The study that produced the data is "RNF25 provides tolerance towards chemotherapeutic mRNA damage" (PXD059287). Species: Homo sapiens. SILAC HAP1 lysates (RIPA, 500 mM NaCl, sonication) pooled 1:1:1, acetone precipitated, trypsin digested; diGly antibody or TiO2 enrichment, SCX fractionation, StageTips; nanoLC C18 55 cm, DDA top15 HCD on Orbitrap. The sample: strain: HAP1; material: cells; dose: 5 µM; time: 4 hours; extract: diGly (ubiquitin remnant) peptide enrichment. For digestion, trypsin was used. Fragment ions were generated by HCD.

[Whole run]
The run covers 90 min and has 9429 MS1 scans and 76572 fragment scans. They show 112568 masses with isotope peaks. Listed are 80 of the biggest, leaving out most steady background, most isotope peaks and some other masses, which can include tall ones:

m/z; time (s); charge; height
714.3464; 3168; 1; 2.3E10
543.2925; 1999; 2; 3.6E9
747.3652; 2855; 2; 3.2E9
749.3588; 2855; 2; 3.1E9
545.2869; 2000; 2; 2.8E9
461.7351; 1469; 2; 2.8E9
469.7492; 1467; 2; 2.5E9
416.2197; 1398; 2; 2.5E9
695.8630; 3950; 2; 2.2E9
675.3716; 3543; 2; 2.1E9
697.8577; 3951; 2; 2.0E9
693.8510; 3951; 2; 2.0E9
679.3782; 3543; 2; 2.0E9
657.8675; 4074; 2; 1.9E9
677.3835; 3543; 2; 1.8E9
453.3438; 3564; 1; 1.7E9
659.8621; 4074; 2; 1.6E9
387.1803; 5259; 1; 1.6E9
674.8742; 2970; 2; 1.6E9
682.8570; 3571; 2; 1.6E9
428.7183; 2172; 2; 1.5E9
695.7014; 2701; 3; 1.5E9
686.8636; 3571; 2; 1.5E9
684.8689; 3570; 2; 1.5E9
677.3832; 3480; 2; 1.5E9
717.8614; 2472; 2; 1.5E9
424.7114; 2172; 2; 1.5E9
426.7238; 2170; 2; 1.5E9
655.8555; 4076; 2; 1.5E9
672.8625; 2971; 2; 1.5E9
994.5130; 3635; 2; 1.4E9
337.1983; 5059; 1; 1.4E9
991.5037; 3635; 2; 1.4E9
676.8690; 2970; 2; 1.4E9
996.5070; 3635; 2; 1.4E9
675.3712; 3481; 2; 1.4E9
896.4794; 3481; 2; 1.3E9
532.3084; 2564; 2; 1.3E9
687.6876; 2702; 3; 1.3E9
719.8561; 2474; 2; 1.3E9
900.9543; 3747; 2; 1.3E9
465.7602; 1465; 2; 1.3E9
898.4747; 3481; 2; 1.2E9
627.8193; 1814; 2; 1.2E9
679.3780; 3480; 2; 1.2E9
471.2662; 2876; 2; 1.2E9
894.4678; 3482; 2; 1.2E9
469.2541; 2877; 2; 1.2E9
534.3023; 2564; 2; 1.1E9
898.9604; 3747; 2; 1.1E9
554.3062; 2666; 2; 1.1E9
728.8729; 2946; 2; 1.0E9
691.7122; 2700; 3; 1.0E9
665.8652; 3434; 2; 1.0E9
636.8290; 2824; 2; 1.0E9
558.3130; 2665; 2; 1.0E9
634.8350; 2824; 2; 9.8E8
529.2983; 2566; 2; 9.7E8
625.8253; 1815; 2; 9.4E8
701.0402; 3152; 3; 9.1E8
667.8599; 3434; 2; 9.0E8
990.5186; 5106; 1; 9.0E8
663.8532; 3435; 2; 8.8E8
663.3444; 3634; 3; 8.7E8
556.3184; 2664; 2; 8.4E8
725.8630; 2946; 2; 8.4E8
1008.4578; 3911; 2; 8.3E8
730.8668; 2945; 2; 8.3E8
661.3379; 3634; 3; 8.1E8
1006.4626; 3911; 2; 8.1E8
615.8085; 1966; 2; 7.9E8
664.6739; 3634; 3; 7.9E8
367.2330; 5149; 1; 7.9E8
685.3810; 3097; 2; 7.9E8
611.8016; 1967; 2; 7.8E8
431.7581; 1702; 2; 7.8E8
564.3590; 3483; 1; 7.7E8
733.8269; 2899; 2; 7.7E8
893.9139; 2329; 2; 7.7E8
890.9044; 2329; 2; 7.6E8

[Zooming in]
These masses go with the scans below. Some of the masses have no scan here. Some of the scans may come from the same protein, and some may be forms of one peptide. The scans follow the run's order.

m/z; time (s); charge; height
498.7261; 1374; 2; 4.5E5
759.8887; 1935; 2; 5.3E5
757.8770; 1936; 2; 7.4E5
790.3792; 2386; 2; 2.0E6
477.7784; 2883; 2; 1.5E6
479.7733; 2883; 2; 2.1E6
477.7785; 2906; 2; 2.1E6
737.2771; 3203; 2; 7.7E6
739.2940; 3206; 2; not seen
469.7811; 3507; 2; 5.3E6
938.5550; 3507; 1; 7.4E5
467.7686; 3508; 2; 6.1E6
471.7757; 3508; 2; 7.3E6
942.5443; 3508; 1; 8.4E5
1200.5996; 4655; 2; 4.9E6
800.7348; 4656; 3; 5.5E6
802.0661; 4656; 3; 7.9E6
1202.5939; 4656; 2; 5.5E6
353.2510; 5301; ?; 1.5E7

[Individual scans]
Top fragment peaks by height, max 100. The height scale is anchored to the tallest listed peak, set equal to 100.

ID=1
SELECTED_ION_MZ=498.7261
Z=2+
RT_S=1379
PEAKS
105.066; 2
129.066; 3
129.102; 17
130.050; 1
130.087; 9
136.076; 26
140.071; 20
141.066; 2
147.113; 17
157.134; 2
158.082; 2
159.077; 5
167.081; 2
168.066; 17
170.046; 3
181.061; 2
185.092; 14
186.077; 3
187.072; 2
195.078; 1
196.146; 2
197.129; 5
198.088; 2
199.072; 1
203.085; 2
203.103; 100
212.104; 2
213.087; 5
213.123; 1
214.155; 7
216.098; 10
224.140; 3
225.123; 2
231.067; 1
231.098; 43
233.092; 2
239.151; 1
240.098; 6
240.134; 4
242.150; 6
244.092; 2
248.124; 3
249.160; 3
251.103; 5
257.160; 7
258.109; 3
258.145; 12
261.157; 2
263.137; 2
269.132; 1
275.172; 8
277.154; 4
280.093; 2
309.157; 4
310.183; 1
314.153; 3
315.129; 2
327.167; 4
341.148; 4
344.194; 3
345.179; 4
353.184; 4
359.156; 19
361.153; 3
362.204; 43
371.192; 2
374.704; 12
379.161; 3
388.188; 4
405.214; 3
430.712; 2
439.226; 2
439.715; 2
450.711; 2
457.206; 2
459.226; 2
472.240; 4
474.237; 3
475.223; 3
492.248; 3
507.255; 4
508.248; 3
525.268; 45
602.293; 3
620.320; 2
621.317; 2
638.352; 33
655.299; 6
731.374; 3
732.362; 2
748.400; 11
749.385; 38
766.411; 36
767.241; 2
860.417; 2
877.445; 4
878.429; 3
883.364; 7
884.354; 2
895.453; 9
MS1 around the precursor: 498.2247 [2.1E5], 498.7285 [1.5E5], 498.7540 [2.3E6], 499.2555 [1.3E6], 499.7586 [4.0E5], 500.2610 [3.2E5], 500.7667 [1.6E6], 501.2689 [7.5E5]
What each peak is: none made
Likeliest peptide: none found

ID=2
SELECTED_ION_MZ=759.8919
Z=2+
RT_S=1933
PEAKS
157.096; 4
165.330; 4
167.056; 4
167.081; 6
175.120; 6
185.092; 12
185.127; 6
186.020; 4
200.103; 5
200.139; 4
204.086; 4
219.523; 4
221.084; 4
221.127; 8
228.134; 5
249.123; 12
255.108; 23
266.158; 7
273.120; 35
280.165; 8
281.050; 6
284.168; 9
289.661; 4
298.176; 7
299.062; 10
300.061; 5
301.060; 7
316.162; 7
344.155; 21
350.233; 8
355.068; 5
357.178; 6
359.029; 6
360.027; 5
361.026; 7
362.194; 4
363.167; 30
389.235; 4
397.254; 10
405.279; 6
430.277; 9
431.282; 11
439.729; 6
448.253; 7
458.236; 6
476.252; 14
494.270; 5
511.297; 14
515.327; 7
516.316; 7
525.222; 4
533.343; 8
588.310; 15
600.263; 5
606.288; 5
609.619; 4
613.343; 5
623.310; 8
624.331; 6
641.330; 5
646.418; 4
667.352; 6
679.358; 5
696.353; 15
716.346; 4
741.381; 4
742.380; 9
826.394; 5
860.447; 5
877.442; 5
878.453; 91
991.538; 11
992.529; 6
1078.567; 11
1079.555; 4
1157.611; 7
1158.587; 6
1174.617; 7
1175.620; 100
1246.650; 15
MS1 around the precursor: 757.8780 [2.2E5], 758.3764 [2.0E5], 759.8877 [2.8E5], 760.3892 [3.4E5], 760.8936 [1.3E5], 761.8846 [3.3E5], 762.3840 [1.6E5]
What each peak is: {"350.233": "y3 +AQK(+4)", "667.352": "y6 +TSE", "878.453": "y8 +PN", "439.729": "y8^2", "991.538": "y9 +L", "1078.567": "y10 +S", "1175.620": "y11 +P", "588.310": "y11^2", "1246.650": "y12 +A", "273.120": "b3 +GSQ", "344.155": "b4 +A", "641.330": "b7 +PSL", "860.447": "y8-18", "1157.611": "y11-18", "1158.587": "y11-17", "679.358": "y13-17^2", "255.108": "b3-18", "623.310": "b7-18", "316.162": "a4", "157.096": "int(PS-28)", "167.081": "int(PS-18)", "185.092": "int(PS)", "200.103": "int(QA)", "280.165": "int(PSL-18)", "298.176": "int(PSL)", "600.263": "int(PNTSEA)"}
Likeliest peptide: GSQAPSLPNTSEAQK(+4)
P(correct): 99%
Source protein: Probable ATP-dependent RNA helicase DDX10 (DDX10, Q13206)

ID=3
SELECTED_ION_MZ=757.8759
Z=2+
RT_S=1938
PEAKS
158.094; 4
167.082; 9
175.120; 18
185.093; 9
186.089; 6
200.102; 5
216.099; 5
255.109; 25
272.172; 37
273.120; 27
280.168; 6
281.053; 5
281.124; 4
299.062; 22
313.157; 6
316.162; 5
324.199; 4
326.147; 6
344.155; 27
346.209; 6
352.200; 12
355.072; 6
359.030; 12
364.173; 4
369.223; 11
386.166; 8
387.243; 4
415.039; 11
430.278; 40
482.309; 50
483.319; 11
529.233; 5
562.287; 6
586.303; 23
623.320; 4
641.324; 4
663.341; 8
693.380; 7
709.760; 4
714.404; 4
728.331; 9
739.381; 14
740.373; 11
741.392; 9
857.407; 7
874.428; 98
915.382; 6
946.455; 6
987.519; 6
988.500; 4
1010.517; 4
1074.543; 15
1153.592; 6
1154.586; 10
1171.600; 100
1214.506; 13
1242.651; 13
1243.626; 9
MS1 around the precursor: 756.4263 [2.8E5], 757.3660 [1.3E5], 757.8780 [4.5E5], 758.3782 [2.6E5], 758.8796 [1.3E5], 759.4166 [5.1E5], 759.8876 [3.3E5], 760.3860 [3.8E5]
Relative to scan 2, this peptide measures about 4.03 Da lighter. Recurring here: that scan's b3, b4 and b7. Moved by the same mass: scan 2's y3 to 346.209, y8 to 874.428, y9 to 987.519, y10 to 1074.543, y11 to 1171.600.
What each peak is: {"346.209": "y3 +AQK", "562.287": "y5 +SE", "663.341": "y6 +T", "874.428": "y8 +PN", "987.519": "y9 +L", "1074.543": "y10 +S", "1171.600": "y11 +P", "586.303": "y11^2", "1242.651": "y12 +A", "273.120": "b3 +GSQ", "344.155": "b4 +A", "641.324": "b7 +PSL", "857.407": "y8-17", "1153.592": "y11-18", "1154.586": "y11-17", "255.109": "b3-18", "326.147": "b4-18", "623.320": "b7-18", "316.162": "a4", "167.082": "int(PS-18)", "185.093": "int(PS)", "200.102": "int(QA)", "216.099": "int(SQ)"}
Likeliest peptide: GSQAPSLPNTSEAQK
P(correct): 99%
Source protein: Probable ATP-dependent RNA helicase DDX10 (DDX10, Q13206)

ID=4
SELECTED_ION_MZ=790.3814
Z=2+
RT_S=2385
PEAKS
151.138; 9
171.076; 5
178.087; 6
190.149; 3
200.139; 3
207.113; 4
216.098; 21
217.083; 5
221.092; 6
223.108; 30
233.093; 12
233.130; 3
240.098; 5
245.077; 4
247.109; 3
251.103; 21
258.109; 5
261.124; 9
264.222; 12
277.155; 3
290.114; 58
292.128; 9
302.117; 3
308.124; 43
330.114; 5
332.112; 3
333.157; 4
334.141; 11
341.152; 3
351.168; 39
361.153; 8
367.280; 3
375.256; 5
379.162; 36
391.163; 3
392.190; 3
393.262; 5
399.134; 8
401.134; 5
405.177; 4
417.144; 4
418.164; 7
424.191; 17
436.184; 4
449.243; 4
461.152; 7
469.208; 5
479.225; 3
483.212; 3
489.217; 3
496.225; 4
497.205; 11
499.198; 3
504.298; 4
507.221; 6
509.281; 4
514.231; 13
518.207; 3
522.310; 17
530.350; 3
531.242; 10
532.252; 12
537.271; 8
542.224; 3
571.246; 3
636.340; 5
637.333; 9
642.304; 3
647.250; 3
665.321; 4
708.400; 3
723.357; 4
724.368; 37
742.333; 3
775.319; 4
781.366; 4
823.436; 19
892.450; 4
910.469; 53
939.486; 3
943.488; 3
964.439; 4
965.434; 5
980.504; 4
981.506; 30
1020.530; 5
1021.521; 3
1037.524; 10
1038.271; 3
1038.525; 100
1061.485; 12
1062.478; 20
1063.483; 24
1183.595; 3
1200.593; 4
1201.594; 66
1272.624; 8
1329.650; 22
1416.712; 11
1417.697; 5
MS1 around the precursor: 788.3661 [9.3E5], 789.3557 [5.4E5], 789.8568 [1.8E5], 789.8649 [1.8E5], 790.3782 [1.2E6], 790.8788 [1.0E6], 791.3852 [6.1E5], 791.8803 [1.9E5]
What each peak is: {"151.138": "y1 +K(+4)", "264.222": "y2 +L", "393.262": "y3 +E", "522.310": "y4 +E", "637.333": "y5 +D", "724.368": "y6 +S", "823.436": "y7 +V", "910.469": "y8 +S", "981.506": "y9 +A", "1038.525": "y10 +G", "1201.594": "y11 +Y", "1272.624": "y12 +A", "1329.650": "y13 +G", "665.321": "y13^2", "251.103": "b2 +YS", "308.124": "b3 +G", "379.162": "b4 +A", "542.224": "b5 +Y", "375.256": "y3-18", "504.298": "y4-18", "892.450": "y8-18", "233.093": "b2-18", "290.114": "b3-18", "361.153": "b4-18", "223.108": "a2", "351.168": "a4", "514.231": "a5", "781.366": "parent-18^2", "216.098": "int(SGA)", "217.083": "int(DE-28)", "221.092": "int(YG)", "245.077": "int(DE)", "292.128": "int(GAY)", "332.112": "int(SDE)", "461.152": "int(SDEE)"}
Likeliest peptide: YSGAYGASVSDEELK(+4)
P(correct): 90%
Source protein: MICOS complex subunit MIC19 (CHCHD3, Q9NX63)

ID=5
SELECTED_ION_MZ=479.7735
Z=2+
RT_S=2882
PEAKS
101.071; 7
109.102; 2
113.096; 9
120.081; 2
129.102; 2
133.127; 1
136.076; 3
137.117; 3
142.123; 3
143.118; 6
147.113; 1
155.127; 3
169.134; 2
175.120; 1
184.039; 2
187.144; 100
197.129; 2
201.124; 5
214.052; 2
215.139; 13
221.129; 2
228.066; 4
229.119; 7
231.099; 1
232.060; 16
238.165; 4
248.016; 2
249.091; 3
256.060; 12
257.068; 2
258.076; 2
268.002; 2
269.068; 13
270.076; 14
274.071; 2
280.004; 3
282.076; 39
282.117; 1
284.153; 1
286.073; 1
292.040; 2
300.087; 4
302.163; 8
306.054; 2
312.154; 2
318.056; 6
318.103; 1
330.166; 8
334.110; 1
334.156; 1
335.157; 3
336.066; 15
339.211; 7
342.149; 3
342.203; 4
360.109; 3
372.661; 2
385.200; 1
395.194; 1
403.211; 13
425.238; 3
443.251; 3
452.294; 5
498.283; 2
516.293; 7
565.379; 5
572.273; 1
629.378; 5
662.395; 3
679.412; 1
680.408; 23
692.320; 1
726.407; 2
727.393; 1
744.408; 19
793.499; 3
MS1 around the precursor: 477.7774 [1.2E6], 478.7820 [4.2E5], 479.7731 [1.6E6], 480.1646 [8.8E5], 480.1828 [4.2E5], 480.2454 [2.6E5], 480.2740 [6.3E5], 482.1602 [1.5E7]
What each peak is: {"155.127": "y1 +K(+8)", "302.163": "y2 +M(ox)", "403.211": "y3 +T", "516.293": "y4 +L", "629.378": "y5 +L", "744.408": "y6 +D", "215.139": "b2 +TL", "330.166": "b3 +D", "443.251": "b4 +L", "137.117": "y1-18", "238.165": "y2-64", "284.153": "y2-18", "339.211": "y3-64", "385.200": "y3-18", "452.294": "y4-64", "498.283": "y4-18", "565.379": "y5-64", "680.408": "y6-64", "197.129": "b2-18", "312.154": "b3-18", "425.238": "b4-18", "187.144": "a2", "201.124": "int(LD-28)", "229.119": "int(LD)", "249.091": "int(TM(ox))", "342.203": "int(LDL)"}
Likeliest peptide: TLDLLTM(ox)K(+8)
P(correct): 99%
Source protein: Septin-10 (SEPTIN10, Q9P0V9)

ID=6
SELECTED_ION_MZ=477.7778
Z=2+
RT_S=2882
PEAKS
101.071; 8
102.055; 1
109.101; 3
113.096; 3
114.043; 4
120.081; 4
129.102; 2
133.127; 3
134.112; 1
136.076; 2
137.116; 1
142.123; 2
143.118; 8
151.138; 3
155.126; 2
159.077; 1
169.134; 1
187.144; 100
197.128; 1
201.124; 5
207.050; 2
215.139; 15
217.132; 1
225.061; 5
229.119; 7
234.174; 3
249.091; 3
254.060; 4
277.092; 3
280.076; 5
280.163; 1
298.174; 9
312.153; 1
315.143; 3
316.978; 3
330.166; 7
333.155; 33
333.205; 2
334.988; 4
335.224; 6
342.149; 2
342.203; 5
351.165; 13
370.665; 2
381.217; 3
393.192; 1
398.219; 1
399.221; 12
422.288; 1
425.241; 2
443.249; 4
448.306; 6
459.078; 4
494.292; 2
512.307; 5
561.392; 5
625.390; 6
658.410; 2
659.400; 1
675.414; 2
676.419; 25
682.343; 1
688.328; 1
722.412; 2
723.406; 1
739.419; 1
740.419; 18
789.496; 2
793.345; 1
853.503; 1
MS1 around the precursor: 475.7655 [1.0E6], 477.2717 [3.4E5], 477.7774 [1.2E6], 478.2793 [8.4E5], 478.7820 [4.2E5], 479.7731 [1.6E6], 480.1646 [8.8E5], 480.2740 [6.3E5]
Relative to scan 5, this peptide measures about 3.99 Da lighter. Shared peaks include scan 5's b2, b3 and b4. Moved by the same mass: that scan's y1 to 151.138, y2 to 298.174, y3 to 399.221, y4 to 512.307, y5 to 625.390.
What each peak is: {"151.138": "y1 +K(+4)", "298.174": "y2 +M(ox)", "399.221": "y3 +T", "512.307": "y4 +L", "625.390": "y5 +L", "740.419": "y6 +D", "853.503": "y7 +L", "215.139": "b2 +TL", "330.166": "b3 +D", "443.249": "b4 +L", "133.127": "y1-18", "134.112": "y1-17", "234.174": "y2-64", "280.163": "y2-18", "335.224": "y3-64", "448.306": "y4-64", "494.292": "y4-18", "561.392": "y5-64", "676.419": "y6-64", "722.412": "y6-18", "197.128": "b2-18", "312.153": "b3-18", "425.241": "b4-18", "187.144": "a2", "201.124": "int(LD-28)", "229.119": "int(LD)", "249.091": "int(TM(ox))", "342.203": "int(LDL)"}
Likeliest peptide: TLDLLTM(ox)K(+4)
P(correct): 99%
Source protein: Septin-10 (SEPTIN10, Q9P0V9)

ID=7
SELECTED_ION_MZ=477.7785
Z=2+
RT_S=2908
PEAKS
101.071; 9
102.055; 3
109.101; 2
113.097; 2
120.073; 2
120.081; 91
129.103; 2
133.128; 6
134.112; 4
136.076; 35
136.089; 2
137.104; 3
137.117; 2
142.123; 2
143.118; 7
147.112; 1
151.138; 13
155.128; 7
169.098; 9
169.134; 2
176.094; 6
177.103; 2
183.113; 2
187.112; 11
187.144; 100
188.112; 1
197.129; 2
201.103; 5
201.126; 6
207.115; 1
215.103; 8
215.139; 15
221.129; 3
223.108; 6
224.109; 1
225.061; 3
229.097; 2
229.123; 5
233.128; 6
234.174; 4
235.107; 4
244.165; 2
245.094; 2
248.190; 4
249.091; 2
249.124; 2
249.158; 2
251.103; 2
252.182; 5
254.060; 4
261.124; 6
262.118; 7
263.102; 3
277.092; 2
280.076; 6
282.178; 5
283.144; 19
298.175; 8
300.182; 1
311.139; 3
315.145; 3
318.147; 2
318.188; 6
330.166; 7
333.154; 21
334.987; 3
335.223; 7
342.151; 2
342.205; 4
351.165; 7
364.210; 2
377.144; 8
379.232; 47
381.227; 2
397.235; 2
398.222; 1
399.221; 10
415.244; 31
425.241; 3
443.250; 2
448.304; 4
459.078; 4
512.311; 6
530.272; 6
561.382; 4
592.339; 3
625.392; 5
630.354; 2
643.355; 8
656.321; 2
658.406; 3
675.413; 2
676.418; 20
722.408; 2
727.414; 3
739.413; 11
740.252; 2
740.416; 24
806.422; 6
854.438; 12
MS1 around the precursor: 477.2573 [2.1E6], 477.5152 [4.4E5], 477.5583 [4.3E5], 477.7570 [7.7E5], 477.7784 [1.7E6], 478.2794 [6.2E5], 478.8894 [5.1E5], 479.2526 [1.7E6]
Same precursor as scan 6 and at about the same time. The peaks in common include that scan's b3, b4, y1, y2, y3, y4, y5 and y6.
What each peak is: {"151.138": "y1 +K(+4)", "298.175": "y2 +M(ox)", "399.221": "y3 +T", "512.311": "y4 +L", "625.392": "y5 +L", "740.416": "y6 +D", "215.139": "b2 +TL", "330.166": "b3 +D", "443.250": "b4 +L", "133.128": "y1-18", "134.112": "y1-17", "234.174": "y2-64", "335.223": "y3-64", "448.304": "y4-64", "676.418": "y6-64", "722.408": "y6-18", "197.129": "b2-18", "425.241": "b4-18", "187.144": "a2", "342.205": "int(LDL)"}
Likeliest peptide: TLDLLTM(ox)K(+4)
P(correct): 99%
Source protein: Septin-10 (SEPTIN10, Q9P0V9)

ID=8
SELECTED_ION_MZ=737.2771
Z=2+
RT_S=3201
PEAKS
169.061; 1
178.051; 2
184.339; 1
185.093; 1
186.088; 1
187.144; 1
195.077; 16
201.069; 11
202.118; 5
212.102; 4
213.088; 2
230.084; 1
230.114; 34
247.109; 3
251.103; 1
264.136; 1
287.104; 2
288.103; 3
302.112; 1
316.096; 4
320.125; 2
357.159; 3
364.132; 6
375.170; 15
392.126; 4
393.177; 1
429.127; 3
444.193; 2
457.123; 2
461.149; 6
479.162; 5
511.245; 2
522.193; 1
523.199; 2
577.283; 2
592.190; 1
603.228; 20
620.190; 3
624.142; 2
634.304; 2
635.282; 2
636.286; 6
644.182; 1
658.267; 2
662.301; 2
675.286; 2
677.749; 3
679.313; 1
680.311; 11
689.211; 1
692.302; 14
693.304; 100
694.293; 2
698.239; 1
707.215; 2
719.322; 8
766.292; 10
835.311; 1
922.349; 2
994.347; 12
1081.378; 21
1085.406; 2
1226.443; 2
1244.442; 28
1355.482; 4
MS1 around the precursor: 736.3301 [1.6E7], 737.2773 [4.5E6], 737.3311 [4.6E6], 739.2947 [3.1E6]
What each peak is: {"375.170": "y2 +C[+125.0477]K", "603.228": "y3 +C[+125.0477]", "766.292": "y4 +Y", "994.347": "y5 +C[+125.0477]", "1081.378": "y6 +S", "1244.442": "y7 +Y", "230.114": "b2 +TQ", "393.177": "b3 +Y", "357.159": "y2-18", "1226.443": "y7-18", "1355.482": "y8-17", "677.749": "y8-18^2", "212.102": "b2-18", "213.088": "b2-17", "202.118": "a2", "461.149": "int(YSC[+125.0477]-18)", "479.162": "int(YSC[+125.0477])", "707.215": "int(SC[+125.0477]YC[+125.0477])"}
Likeliest peptide: TQYSC[+125.0477]YC[+125.0477]C[+125.0477]K
P(correct): 90%
Source protein: Testin (TES, Q9UGI8)

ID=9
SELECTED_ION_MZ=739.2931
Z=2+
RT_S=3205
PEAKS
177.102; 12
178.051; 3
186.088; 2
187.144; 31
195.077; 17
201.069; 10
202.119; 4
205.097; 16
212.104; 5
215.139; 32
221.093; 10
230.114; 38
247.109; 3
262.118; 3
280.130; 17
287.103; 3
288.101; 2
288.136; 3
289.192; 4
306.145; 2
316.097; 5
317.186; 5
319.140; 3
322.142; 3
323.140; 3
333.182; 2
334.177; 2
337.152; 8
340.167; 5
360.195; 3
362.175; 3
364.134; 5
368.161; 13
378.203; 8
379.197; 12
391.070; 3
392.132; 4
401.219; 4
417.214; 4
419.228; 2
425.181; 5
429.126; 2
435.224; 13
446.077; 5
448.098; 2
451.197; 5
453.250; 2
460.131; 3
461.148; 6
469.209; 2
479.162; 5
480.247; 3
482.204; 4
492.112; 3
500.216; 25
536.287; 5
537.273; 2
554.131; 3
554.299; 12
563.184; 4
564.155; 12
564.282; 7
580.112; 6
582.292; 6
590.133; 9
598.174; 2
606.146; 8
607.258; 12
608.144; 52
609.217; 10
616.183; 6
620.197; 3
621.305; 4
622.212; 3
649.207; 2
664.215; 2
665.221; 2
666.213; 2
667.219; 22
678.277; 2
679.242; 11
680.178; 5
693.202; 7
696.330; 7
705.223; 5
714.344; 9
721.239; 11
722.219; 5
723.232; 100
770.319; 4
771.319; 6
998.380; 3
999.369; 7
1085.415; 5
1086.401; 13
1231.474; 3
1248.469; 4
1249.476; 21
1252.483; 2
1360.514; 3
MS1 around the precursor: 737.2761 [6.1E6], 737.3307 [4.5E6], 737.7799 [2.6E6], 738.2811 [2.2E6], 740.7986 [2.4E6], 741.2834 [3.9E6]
Relative to scan 8, the neutral mass is about 4.03 Da heavier. The peaks in common include scan 8's b2. Shifted by that mass: scan 8's y2 to 379.197, y3 to 607.258, y4 to 770.319, y5 to 998.380, y6 to 1085.415.
What each peak is: {"379.197": "y2 +C[+125.0477]K[+4.0251]", "607.258": "y3 +C[+125.0477]", "770.319": "y4 +Y", "998.380": "y5 +C[+125.0477]", "1085.415": "y6 +S", "1248.469": "y7 +Y", "230.114": "b2 +TQ", "362.175": "y2-17", "212.104": "b2-18", "202.119": "a2"}
Likeliest peptide: TQYSC[+125.0477]YC[+125.0477]C[+125.0477]K[+4.0251]
P(correct): 85%
Source protein: Testin (TES, Q9UGI8)

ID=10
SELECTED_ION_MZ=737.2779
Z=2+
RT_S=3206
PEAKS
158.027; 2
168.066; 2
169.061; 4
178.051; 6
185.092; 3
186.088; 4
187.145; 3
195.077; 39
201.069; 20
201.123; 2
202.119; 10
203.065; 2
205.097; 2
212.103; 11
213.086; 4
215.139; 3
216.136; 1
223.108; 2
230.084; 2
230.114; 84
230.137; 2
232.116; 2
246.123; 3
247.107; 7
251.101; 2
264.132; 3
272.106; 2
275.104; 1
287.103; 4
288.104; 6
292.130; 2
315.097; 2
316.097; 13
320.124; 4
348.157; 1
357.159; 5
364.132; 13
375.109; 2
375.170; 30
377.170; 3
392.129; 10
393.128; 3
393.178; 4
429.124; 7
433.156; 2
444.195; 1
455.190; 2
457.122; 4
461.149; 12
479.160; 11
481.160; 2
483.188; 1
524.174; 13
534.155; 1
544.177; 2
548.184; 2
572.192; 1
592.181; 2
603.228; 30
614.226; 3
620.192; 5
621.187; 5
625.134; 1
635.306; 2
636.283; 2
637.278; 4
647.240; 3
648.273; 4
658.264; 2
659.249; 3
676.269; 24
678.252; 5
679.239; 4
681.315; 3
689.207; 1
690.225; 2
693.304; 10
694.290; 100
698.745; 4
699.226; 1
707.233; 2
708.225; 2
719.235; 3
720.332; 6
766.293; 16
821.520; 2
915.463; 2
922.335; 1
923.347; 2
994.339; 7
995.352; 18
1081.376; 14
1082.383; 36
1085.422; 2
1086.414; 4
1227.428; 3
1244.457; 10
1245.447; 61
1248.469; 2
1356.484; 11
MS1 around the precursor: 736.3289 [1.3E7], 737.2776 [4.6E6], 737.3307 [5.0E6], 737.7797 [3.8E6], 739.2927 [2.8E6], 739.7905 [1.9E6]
The same precursor as scan 8 and at about the same time. The peaks in common include that scan's b2, b3, y2, y3, y4, y5, y6 and y7.
What each peak is: {"375.170": "y2 +C[+125.0477]K", "603.228": "y3 +C[+125.0477]", "766.293": "y4 +Y", "994.339": "y5 +C[+125.0477]", "1081.376": "y6 +S", "1244.457": "y7 +Y", "230.114": "b2 +TQ", "393.178": "b3 +Y", "357.159": "y2-18", "1227.428": "y7-17", "212.103": "b2-18", "213.086": "b2-17", "202.119": "a2", "461.149": "int(YSC[+125.0477]-18)", "479.160": "int(YSC[+125.0477])"}
Likeliest peptide: TQYSC[+125.0477]YC[+125.0477]C[+125.0477]K
P(correct): 90%
Source protein: Testin (TES, Q9UGI8)

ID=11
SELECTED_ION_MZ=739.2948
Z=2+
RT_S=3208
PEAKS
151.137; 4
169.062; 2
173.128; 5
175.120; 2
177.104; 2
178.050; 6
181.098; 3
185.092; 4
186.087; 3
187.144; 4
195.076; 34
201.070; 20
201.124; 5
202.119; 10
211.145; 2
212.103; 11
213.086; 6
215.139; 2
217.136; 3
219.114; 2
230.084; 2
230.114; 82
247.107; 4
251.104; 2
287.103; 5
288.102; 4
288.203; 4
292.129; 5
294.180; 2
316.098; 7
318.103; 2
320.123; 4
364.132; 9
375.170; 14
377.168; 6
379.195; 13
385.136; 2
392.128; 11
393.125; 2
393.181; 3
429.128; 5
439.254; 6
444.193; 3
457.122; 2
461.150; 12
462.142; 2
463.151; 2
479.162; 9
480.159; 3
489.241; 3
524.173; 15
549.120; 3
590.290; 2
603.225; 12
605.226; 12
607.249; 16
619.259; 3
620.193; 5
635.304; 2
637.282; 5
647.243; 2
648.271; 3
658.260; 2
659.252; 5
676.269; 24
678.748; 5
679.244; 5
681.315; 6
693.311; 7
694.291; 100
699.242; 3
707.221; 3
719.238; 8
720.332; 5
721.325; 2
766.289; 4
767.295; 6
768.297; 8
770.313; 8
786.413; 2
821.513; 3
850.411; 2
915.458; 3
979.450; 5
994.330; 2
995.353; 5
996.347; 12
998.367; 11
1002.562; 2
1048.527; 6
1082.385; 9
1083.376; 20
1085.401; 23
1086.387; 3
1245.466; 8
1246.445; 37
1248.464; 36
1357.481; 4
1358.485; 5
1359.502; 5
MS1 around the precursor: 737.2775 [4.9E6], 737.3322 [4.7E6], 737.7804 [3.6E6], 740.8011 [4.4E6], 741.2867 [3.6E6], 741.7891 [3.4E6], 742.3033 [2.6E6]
The same precursor as scan 9 and at about the same time. Recurring here: scan 9's b2, y2, y3, y4, y5, y6 and y7.
What each peak is: {"151.137": "y1 +K[+4.0251]", "379.195": "y2 +C[+125.0477]", "607.249": "y3 +C[+125.0477]", "770.313": "y4 +Y", "998.367": "y5 +C[+125.0477]", "1085.401": "y6 +S", "1248.464": "y7 +Y", "230.114": "b2 +TQ", "393.181": "b3 +Y", "1359.502": "y8-17", "212.103": "b2-18", "213.086": "b2-17", "375.170": "b3-18", "202.119": "a2", "461.150": "int(YSC[+125.0477]-18)", "479.162": "int(YSC[+125.0477])"}
Likeliest peptide: TQYSC[+125.0477]YC[+125.0477]C[+125.0477]K[+4.0251]
P(correct): 90%
Source protein: Testin (TES, Q9UGI8)

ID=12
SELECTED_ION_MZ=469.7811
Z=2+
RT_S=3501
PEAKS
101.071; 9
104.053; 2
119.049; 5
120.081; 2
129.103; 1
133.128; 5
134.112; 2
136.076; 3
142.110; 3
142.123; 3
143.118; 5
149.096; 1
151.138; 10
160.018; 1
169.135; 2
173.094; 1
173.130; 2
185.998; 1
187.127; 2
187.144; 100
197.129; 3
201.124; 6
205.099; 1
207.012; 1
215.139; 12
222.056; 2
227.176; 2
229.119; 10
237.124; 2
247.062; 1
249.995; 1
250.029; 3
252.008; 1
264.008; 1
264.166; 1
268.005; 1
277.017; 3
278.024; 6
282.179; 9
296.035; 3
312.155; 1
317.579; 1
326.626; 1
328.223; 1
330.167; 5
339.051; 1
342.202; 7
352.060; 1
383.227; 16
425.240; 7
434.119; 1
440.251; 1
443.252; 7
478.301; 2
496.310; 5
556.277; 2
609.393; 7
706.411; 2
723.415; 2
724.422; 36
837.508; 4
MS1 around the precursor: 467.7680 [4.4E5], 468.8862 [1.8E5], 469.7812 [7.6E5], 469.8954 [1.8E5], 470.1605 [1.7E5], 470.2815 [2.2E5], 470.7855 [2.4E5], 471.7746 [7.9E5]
Against scan 6, the neutral mass is about 15.99 Da lighter. The peaks in common include scan 6's b2, b3, b4 and y1. Moved by the same mass: scan 6's y2 to 282.179, y3 to 383.227, y4 to 496.310, y5 to 609.393, y6 to 724.422.
What each peak is: {"151.138": "y1 +K(+4)", "282.179": "y2 +M", "383.227": "y3 +T", "496.310": "y4 +L", "609.393": "y5 +L", "724.422": "y6 +D", "837.508": "y7 +L", "215.139": "b2 +TL", "330.167": "b3 +D", "443.252": "b4 +L", "133.128": "y1-18", "134.112": "y1-17", "264.166": "y2-18", "478.301": "y4-18", "706.411": "y6-18", "197.129": "b2-18", "312.155": "b3-18", "425.240": "b4-18", "187.144": "a2", "201.124": "int(LD-28)", "227.176": "int(LL)", "229.119": "int(LD)", "328.223": "int(LLT)", "342.202": "int(LDL)", "104.053": "imm M"}
Likeliest peptide: TLDLLTMK(+4)
P(correct): 99%
Source protein: Septin-10 (SEPTIN10, Q9P0V9)

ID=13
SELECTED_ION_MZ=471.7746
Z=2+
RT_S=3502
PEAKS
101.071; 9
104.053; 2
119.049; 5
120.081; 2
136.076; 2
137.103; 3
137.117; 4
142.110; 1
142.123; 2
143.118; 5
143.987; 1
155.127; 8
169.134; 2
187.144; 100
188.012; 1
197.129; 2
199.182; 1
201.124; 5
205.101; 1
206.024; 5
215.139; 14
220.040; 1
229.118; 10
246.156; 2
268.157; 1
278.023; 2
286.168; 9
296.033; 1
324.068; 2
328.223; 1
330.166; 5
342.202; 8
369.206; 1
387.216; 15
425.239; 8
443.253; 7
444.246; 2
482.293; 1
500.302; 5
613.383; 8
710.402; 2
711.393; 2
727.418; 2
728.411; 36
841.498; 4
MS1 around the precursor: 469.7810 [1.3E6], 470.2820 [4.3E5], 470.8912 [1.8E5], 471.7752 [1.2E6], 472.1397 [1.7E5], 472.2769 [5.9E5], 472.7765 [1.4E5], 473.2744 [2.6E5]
Against scan 5, this peptide measures about 16.00 Da lighter. Shared peaks include that scan's b2, b3, b4 and y1. Shifted by that mass: scan 5's y2 to 286.168, y3 to 387.216, y4 to 500.302, y5 to 613.383, y6 to 728.411.
What each peak is: {"155.127": "y1 +K(+8)", "286.168": "y2 +M", "387.216": "y3 +T", "500.302": "y4 +L", "613.383": "y5 +L", "728.411": "y6 +D", "841.498": "y7 +L", "215.139": "b2 +TL", "330.166": "b3 +D", "443.253": "b4 +L", "137.117": "y1-18", "268.157": "y2-18", "369.206": "y3-18", "482.293": "y4-18", "710.402": "y6-18", "197.129": "b2-18", "425.239": "b4-18", "187.144": "a2", "201.124": "int(LD-28)", "229.118": "int(LD)", "328.223": "int(LLT)", "342.202": "int(LDL)", "104.053": "imm M"}
Likeliest peptide: TLDLLTMK(+8)
P(correct): 99%
Source protein: Septin-10 (SEPTIN10, Q9P0V9)

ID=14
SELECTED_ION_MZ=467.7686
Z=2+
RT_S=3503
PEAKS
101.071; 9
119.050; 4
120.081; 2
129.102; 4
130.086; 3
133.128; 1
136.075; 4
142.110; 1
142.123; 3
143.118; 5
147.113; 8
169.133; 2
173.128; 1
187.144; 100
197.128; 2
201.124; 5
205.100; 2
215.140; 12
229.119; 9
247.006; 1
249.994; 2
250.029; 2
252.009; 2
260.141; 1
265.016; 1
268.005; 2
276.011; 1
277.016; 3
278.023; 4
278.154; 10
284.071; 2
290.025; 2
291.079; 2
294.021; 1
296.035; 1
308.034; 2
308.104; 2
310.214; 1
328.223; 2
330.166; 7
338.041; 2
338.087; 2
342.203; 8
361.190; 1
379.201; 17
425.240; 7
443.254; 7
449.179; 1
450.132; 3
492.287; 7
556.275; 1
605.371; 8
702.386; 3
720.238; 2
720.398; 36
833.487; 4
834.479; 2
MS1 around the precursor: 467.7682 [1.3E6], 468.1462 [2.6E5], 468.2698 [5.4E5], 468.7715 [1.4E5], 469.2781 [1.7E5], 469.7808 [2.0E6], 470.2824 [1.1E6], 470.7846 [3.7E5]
Against scan 12, this peptide measures about 4.02 Da lighter. The peaks in common include that scan's b2, b3 and b4. Shifted by that mass: scan 12's y1 to 147.113, y2 to 278.154, y3 to 379.201, y4 to 492.287, y5 to 605.371.
What each peak is: {"147.113": "y1 +K", "278.154": "y2 +M", "379.201": "y3 +T", "492.287": "y4 +L", "605.371": "y5 +L", "720.398": "y6 +D", "833.487": "y7 +L", "215.140": "b2 +TL", "330.166": "b3 +D", "443.254": "b4 +L", "129.102": "y1-18", "130.086": "y1-17", "260.141": "y2-18", "361.190": "y3-18", "702.386": "y6-18", "197.128": "b2-18", "425.240": "b4-18", "187.144": "a2", "201.124": "int(LD-28)", "229.119": "int(LD)", "310.214": "int(LLT-18)", "328.223": "int(LLT)", "342.203": "int(LDL)"}
Likeliest peptide: TLDLLTMK
P(correct): 99%
Source protein: Septin-10 (SEPTIN10, Q9P0V9)

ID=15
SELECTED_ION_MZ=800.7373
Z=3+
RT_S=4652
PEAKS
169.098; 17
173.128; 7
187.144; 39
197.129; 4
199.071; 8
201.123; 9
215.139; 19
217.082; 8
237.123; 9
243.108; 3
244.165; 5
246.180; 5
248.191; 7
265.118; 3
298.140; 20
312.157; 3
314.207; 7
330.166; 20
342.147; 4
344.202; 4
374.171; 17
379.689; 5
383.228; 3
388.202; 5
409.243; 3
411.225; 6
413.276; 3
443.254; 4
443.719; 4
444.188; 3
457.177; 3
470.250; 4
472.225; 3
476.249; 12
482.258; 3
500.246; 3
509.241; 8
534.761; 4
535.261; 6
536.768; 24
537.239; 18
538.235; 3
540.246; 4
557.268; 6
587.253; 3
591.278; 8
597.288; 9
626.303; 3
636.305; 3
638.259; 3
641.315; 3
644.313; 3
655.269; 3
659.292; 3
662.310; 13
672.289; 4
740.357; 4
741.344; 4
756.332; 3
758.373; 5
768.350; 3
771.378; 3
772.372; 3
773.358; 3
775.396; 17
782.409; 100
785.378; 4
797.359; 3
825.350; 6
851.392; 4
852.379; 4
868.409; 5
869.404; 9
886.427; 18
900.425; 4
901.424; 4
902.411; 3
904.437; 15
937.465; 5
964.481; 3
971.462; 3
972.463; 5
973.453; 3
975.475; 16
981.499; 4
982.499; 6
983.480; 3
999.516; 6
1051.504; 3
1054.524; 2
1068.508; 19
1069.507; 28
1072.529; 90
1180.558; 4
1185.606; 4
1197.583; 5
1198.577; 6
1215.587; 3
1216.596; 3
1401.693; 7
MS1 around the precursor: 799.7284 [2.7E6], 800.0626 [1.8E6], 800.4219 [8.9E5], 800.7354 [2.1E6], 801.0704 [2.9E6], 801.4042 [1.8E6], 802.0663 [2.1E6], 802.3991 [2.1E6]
What each peak is: {"248.191": "y2 +PK[+4.0251]", "476.249": "y3 +C[+125.0477]", "591.278": "y4 +D", "662.310": "y5 +A", "775.396": "y6 +L", "388.202": "y6^2", "904.437": "y7 +E", "975.475": "y8 +A", "1072.529": "y9 +P", "536.768": "y9^2", "1185.606": "y10 +I", "1401.693": "y12 +SE", "215.139": "b2 +TL", "330.166": "b3 +D", "443.254": "b4 +L", "758.373": "b7 +SNN", "886.427": "b8 +Q", "999.516": "b9 +L", "1215.587": "b11 +SE", "379.689": "y6-17^2", "443.719": "y7-18^2", "1054.524": "y9-18", "197.129": "b2-18", "312.157": "b3-18", "740.357": "b7-18", "741.344": "b7-17", "868.409": "b8-18", "869.404": "b8-17", "981.499": "b9-18", "1069.507": "b10-17", "1197.583": "b11-18", "187.144": "a2", "169.098": "int(PA)", "173.128": "int(LS-28)", "199.071": "int(SE-18)", "201.123": "int(LS)", "217.082": "int(SE)", "243.108": "int(NQ)", "298.140": "int(PAE)", "411.225": "int(EIPA)", "482.258": "int(PAELA)", "597.288": "int(PAELAD)", "1198.577": "b11-18 isotope", "1216.596": "b11 isotope"}
Likeliest peptide: TLDLSNNQLSEIPAELADC[+125.0477]PK[+4.0251]
P(correct): 90%
Source protein: Leucine-rich repeat-containing protein 47 (LRRC47, Q8N1G4)

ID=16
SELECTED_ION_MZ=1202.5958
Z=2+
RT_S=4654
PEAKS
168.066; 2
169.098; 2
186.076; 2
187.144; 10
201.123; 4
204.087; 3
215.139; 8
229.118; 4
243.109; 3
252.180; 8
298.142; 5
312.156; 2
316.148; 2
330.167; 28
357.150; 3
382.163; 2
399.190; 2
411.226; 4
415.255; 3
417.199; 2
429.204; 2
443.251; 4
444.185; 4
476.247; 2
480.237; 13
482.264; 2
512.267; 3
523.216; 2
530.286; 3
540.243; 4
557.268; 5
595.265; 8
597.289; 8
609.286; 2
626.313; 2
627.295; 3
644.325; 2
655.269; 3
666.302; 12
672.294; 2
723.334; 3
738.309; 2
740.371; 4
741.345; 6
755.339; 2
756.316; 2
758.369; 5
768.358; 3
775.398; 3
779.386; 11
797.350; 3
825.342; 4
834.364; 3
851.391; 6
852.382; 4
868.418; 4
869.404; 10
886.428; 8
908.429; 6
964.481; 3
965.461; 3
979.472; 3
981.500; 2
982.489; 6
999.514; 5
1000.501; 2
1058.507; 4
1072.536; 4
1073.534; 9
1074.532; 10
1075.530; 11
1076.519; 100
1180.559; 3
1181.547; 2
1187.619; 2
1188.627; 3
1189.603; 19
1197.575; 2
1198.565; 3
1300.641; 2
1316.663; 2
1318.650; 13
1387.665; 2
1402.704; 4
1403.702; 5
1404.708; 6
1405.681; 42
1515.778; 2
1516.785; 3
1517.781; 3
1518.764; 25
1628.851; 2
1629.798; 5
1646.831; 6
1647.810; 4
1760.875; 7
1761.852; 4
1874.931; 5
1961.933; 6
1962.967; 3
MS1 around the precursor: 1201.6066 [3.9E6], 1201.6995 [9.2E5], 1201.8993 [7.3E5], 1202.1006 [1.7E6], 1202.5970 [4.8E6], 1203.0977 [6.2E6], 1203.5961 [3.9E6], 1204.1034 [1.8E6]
Compared with scan 15, the neutral mass is about 3.99 Da heavier. The peaks in common include that scan's b2, b3, b4, b7, b8 and b9. Moved by the same mass: that scan's y2 to 252.180, y3 to 480.237, y4 to 595.265, y5 to 666.302, y6 to 779.386.
What each peak is: {"252.180": "y2 +PK[+8.0142]", "480.237": "y3 +C[+125.0477]", "595.265": "y4 +D", "666.302": "y5 +A", "779.386": "y6 +L", "908.429": "y7 +E", "979.472": "y8 +A", "1076.519": "y9 +P", "1189.603": "y10 +I", "1318.650": "y11 +E", "1405.681": "y12 +S", "1518.764": "y13 +L", "1646.831": "y14 +Q", "1760.875": "y15 +N", "1961.933": "y17 +SN", "215.139": "b2 +TL", "330.167": "b3 +D", "443.251": "b4 +L", "530.286": "b5 +S", "644.325": "b6 +N", "758.369": "b7 +N", "886.428": "b8 +Q", "999.514": "b9 +L", "1058.507": "y9-18", "1300.641": "y11-18", "1387.665": "y12-18", "1629.798": "y14-17", "312.156": "b3-18", "512.267": "b5-18", "626.313": "b6-18", "627.295": "b6-17", "741.345": "b7-17", "868.418": "b8-18", "869.404": "b8-17", "981.500": "b9-18", "982.489": "b9-17", "1197.575": "b11-18", "1198.565": "b11-17", "187.144": "a2", "415.255": "a4", "169.098": "int(PA)", "201.123": "int(LS)", "229.118": "int(LD)", "243.109": "int(NQ)", "298.142": "int(PAE)", "316.148": "int(DLS)", "357.150": "int(NNQ)", "411.226": "int(EIPA)", "444.185": "int(SNNQ)", "482.264": "int(PAELA)", "597.289": "int(PAELAD)"}
Likeliest peptide: TLDLSNNQLSEIPAELADC[+125.0477]PK[+8.0142]
P(correct): 90%
Source protein: Leucine-rich repeat-containing protein 47 (LRRC47, Q8N1G4)

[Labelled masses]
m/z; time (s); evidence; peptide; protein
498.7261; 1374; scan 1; unknown; -
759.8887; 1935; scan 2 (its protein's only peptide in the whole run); GSQAPSLPNTSEAQK(+4); DDX10 (rests on one peptide)
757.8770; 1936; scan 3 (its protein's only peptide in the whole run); GSQAPSLPNTSEAQK; DDX10 (rests on one peptide)
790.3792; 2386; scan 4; YSGAYGASVSDEELK(+4); CHCHD3
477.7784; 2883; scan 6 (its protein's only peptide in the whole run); TLDLLTM(ox)K(+4); SEPTIN10 (rests on one peptide)
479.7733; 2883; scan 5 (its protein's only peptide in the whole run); TLDLLTM(ox)K(+8); SEPTIN10 (rests on one peptide)
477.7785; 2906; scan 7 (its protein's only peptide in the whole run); TLDLLTM(ox)K(+4); SEPTIN10 (rests on one peptide)
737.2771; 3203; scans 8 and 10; TQYSC[+125.0477]YC[+125.0477]C[+125.0477]K; TES
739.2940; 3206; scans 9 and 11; TQYSC[+125.0477]YC[+125.0477]C[+125.0477]K[+4.0251]; TES
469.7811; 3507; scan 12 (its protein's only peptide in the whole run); TLDLLTMK(+4); SEPTIN10 (rests on one peptide)
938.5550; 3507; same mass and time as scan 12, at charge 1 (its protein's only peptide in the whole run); TLDLLTMK(+4); SEPTIN10 (rests on one peptide)
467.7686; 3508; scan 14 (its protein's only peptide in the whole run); TLDLLTMK; SEPTIN10 (rests on one peptide)
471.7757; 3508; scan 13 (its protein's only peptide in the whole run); TLDLLTMK(+8); SEPTIN10 (rests on one peptide)
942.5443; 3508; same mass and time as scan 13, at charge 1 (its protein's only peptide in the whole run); TLDLLTMK(+8); SEPTIN10 (rests on one peptide)
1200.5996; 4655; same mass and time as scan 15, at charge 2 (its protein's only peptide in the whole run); TLDLSNNQLSEIPAELADC[+125.0477]PK[+4.0251]; LRRC47 (rests on one peptide)
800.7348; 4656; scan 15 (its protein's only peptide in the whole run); TLDLSNNQLSEIPAELADC[+125.0477]PK[+4.0251]; LRRC47 (rests on one peptide)
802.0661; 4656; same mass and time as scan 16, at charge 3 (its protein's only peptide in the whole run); TLDLSNNQLSEIPAELADC[+125.0477]PK[+8.0142]; LRRC47 (rests on one peptide)
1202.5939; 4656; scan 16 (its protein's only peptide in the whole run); TLDLSNNQLSEIPAELADC[+125.0477]PK[+8.0142]; LRRC47 (rests on one peptide)
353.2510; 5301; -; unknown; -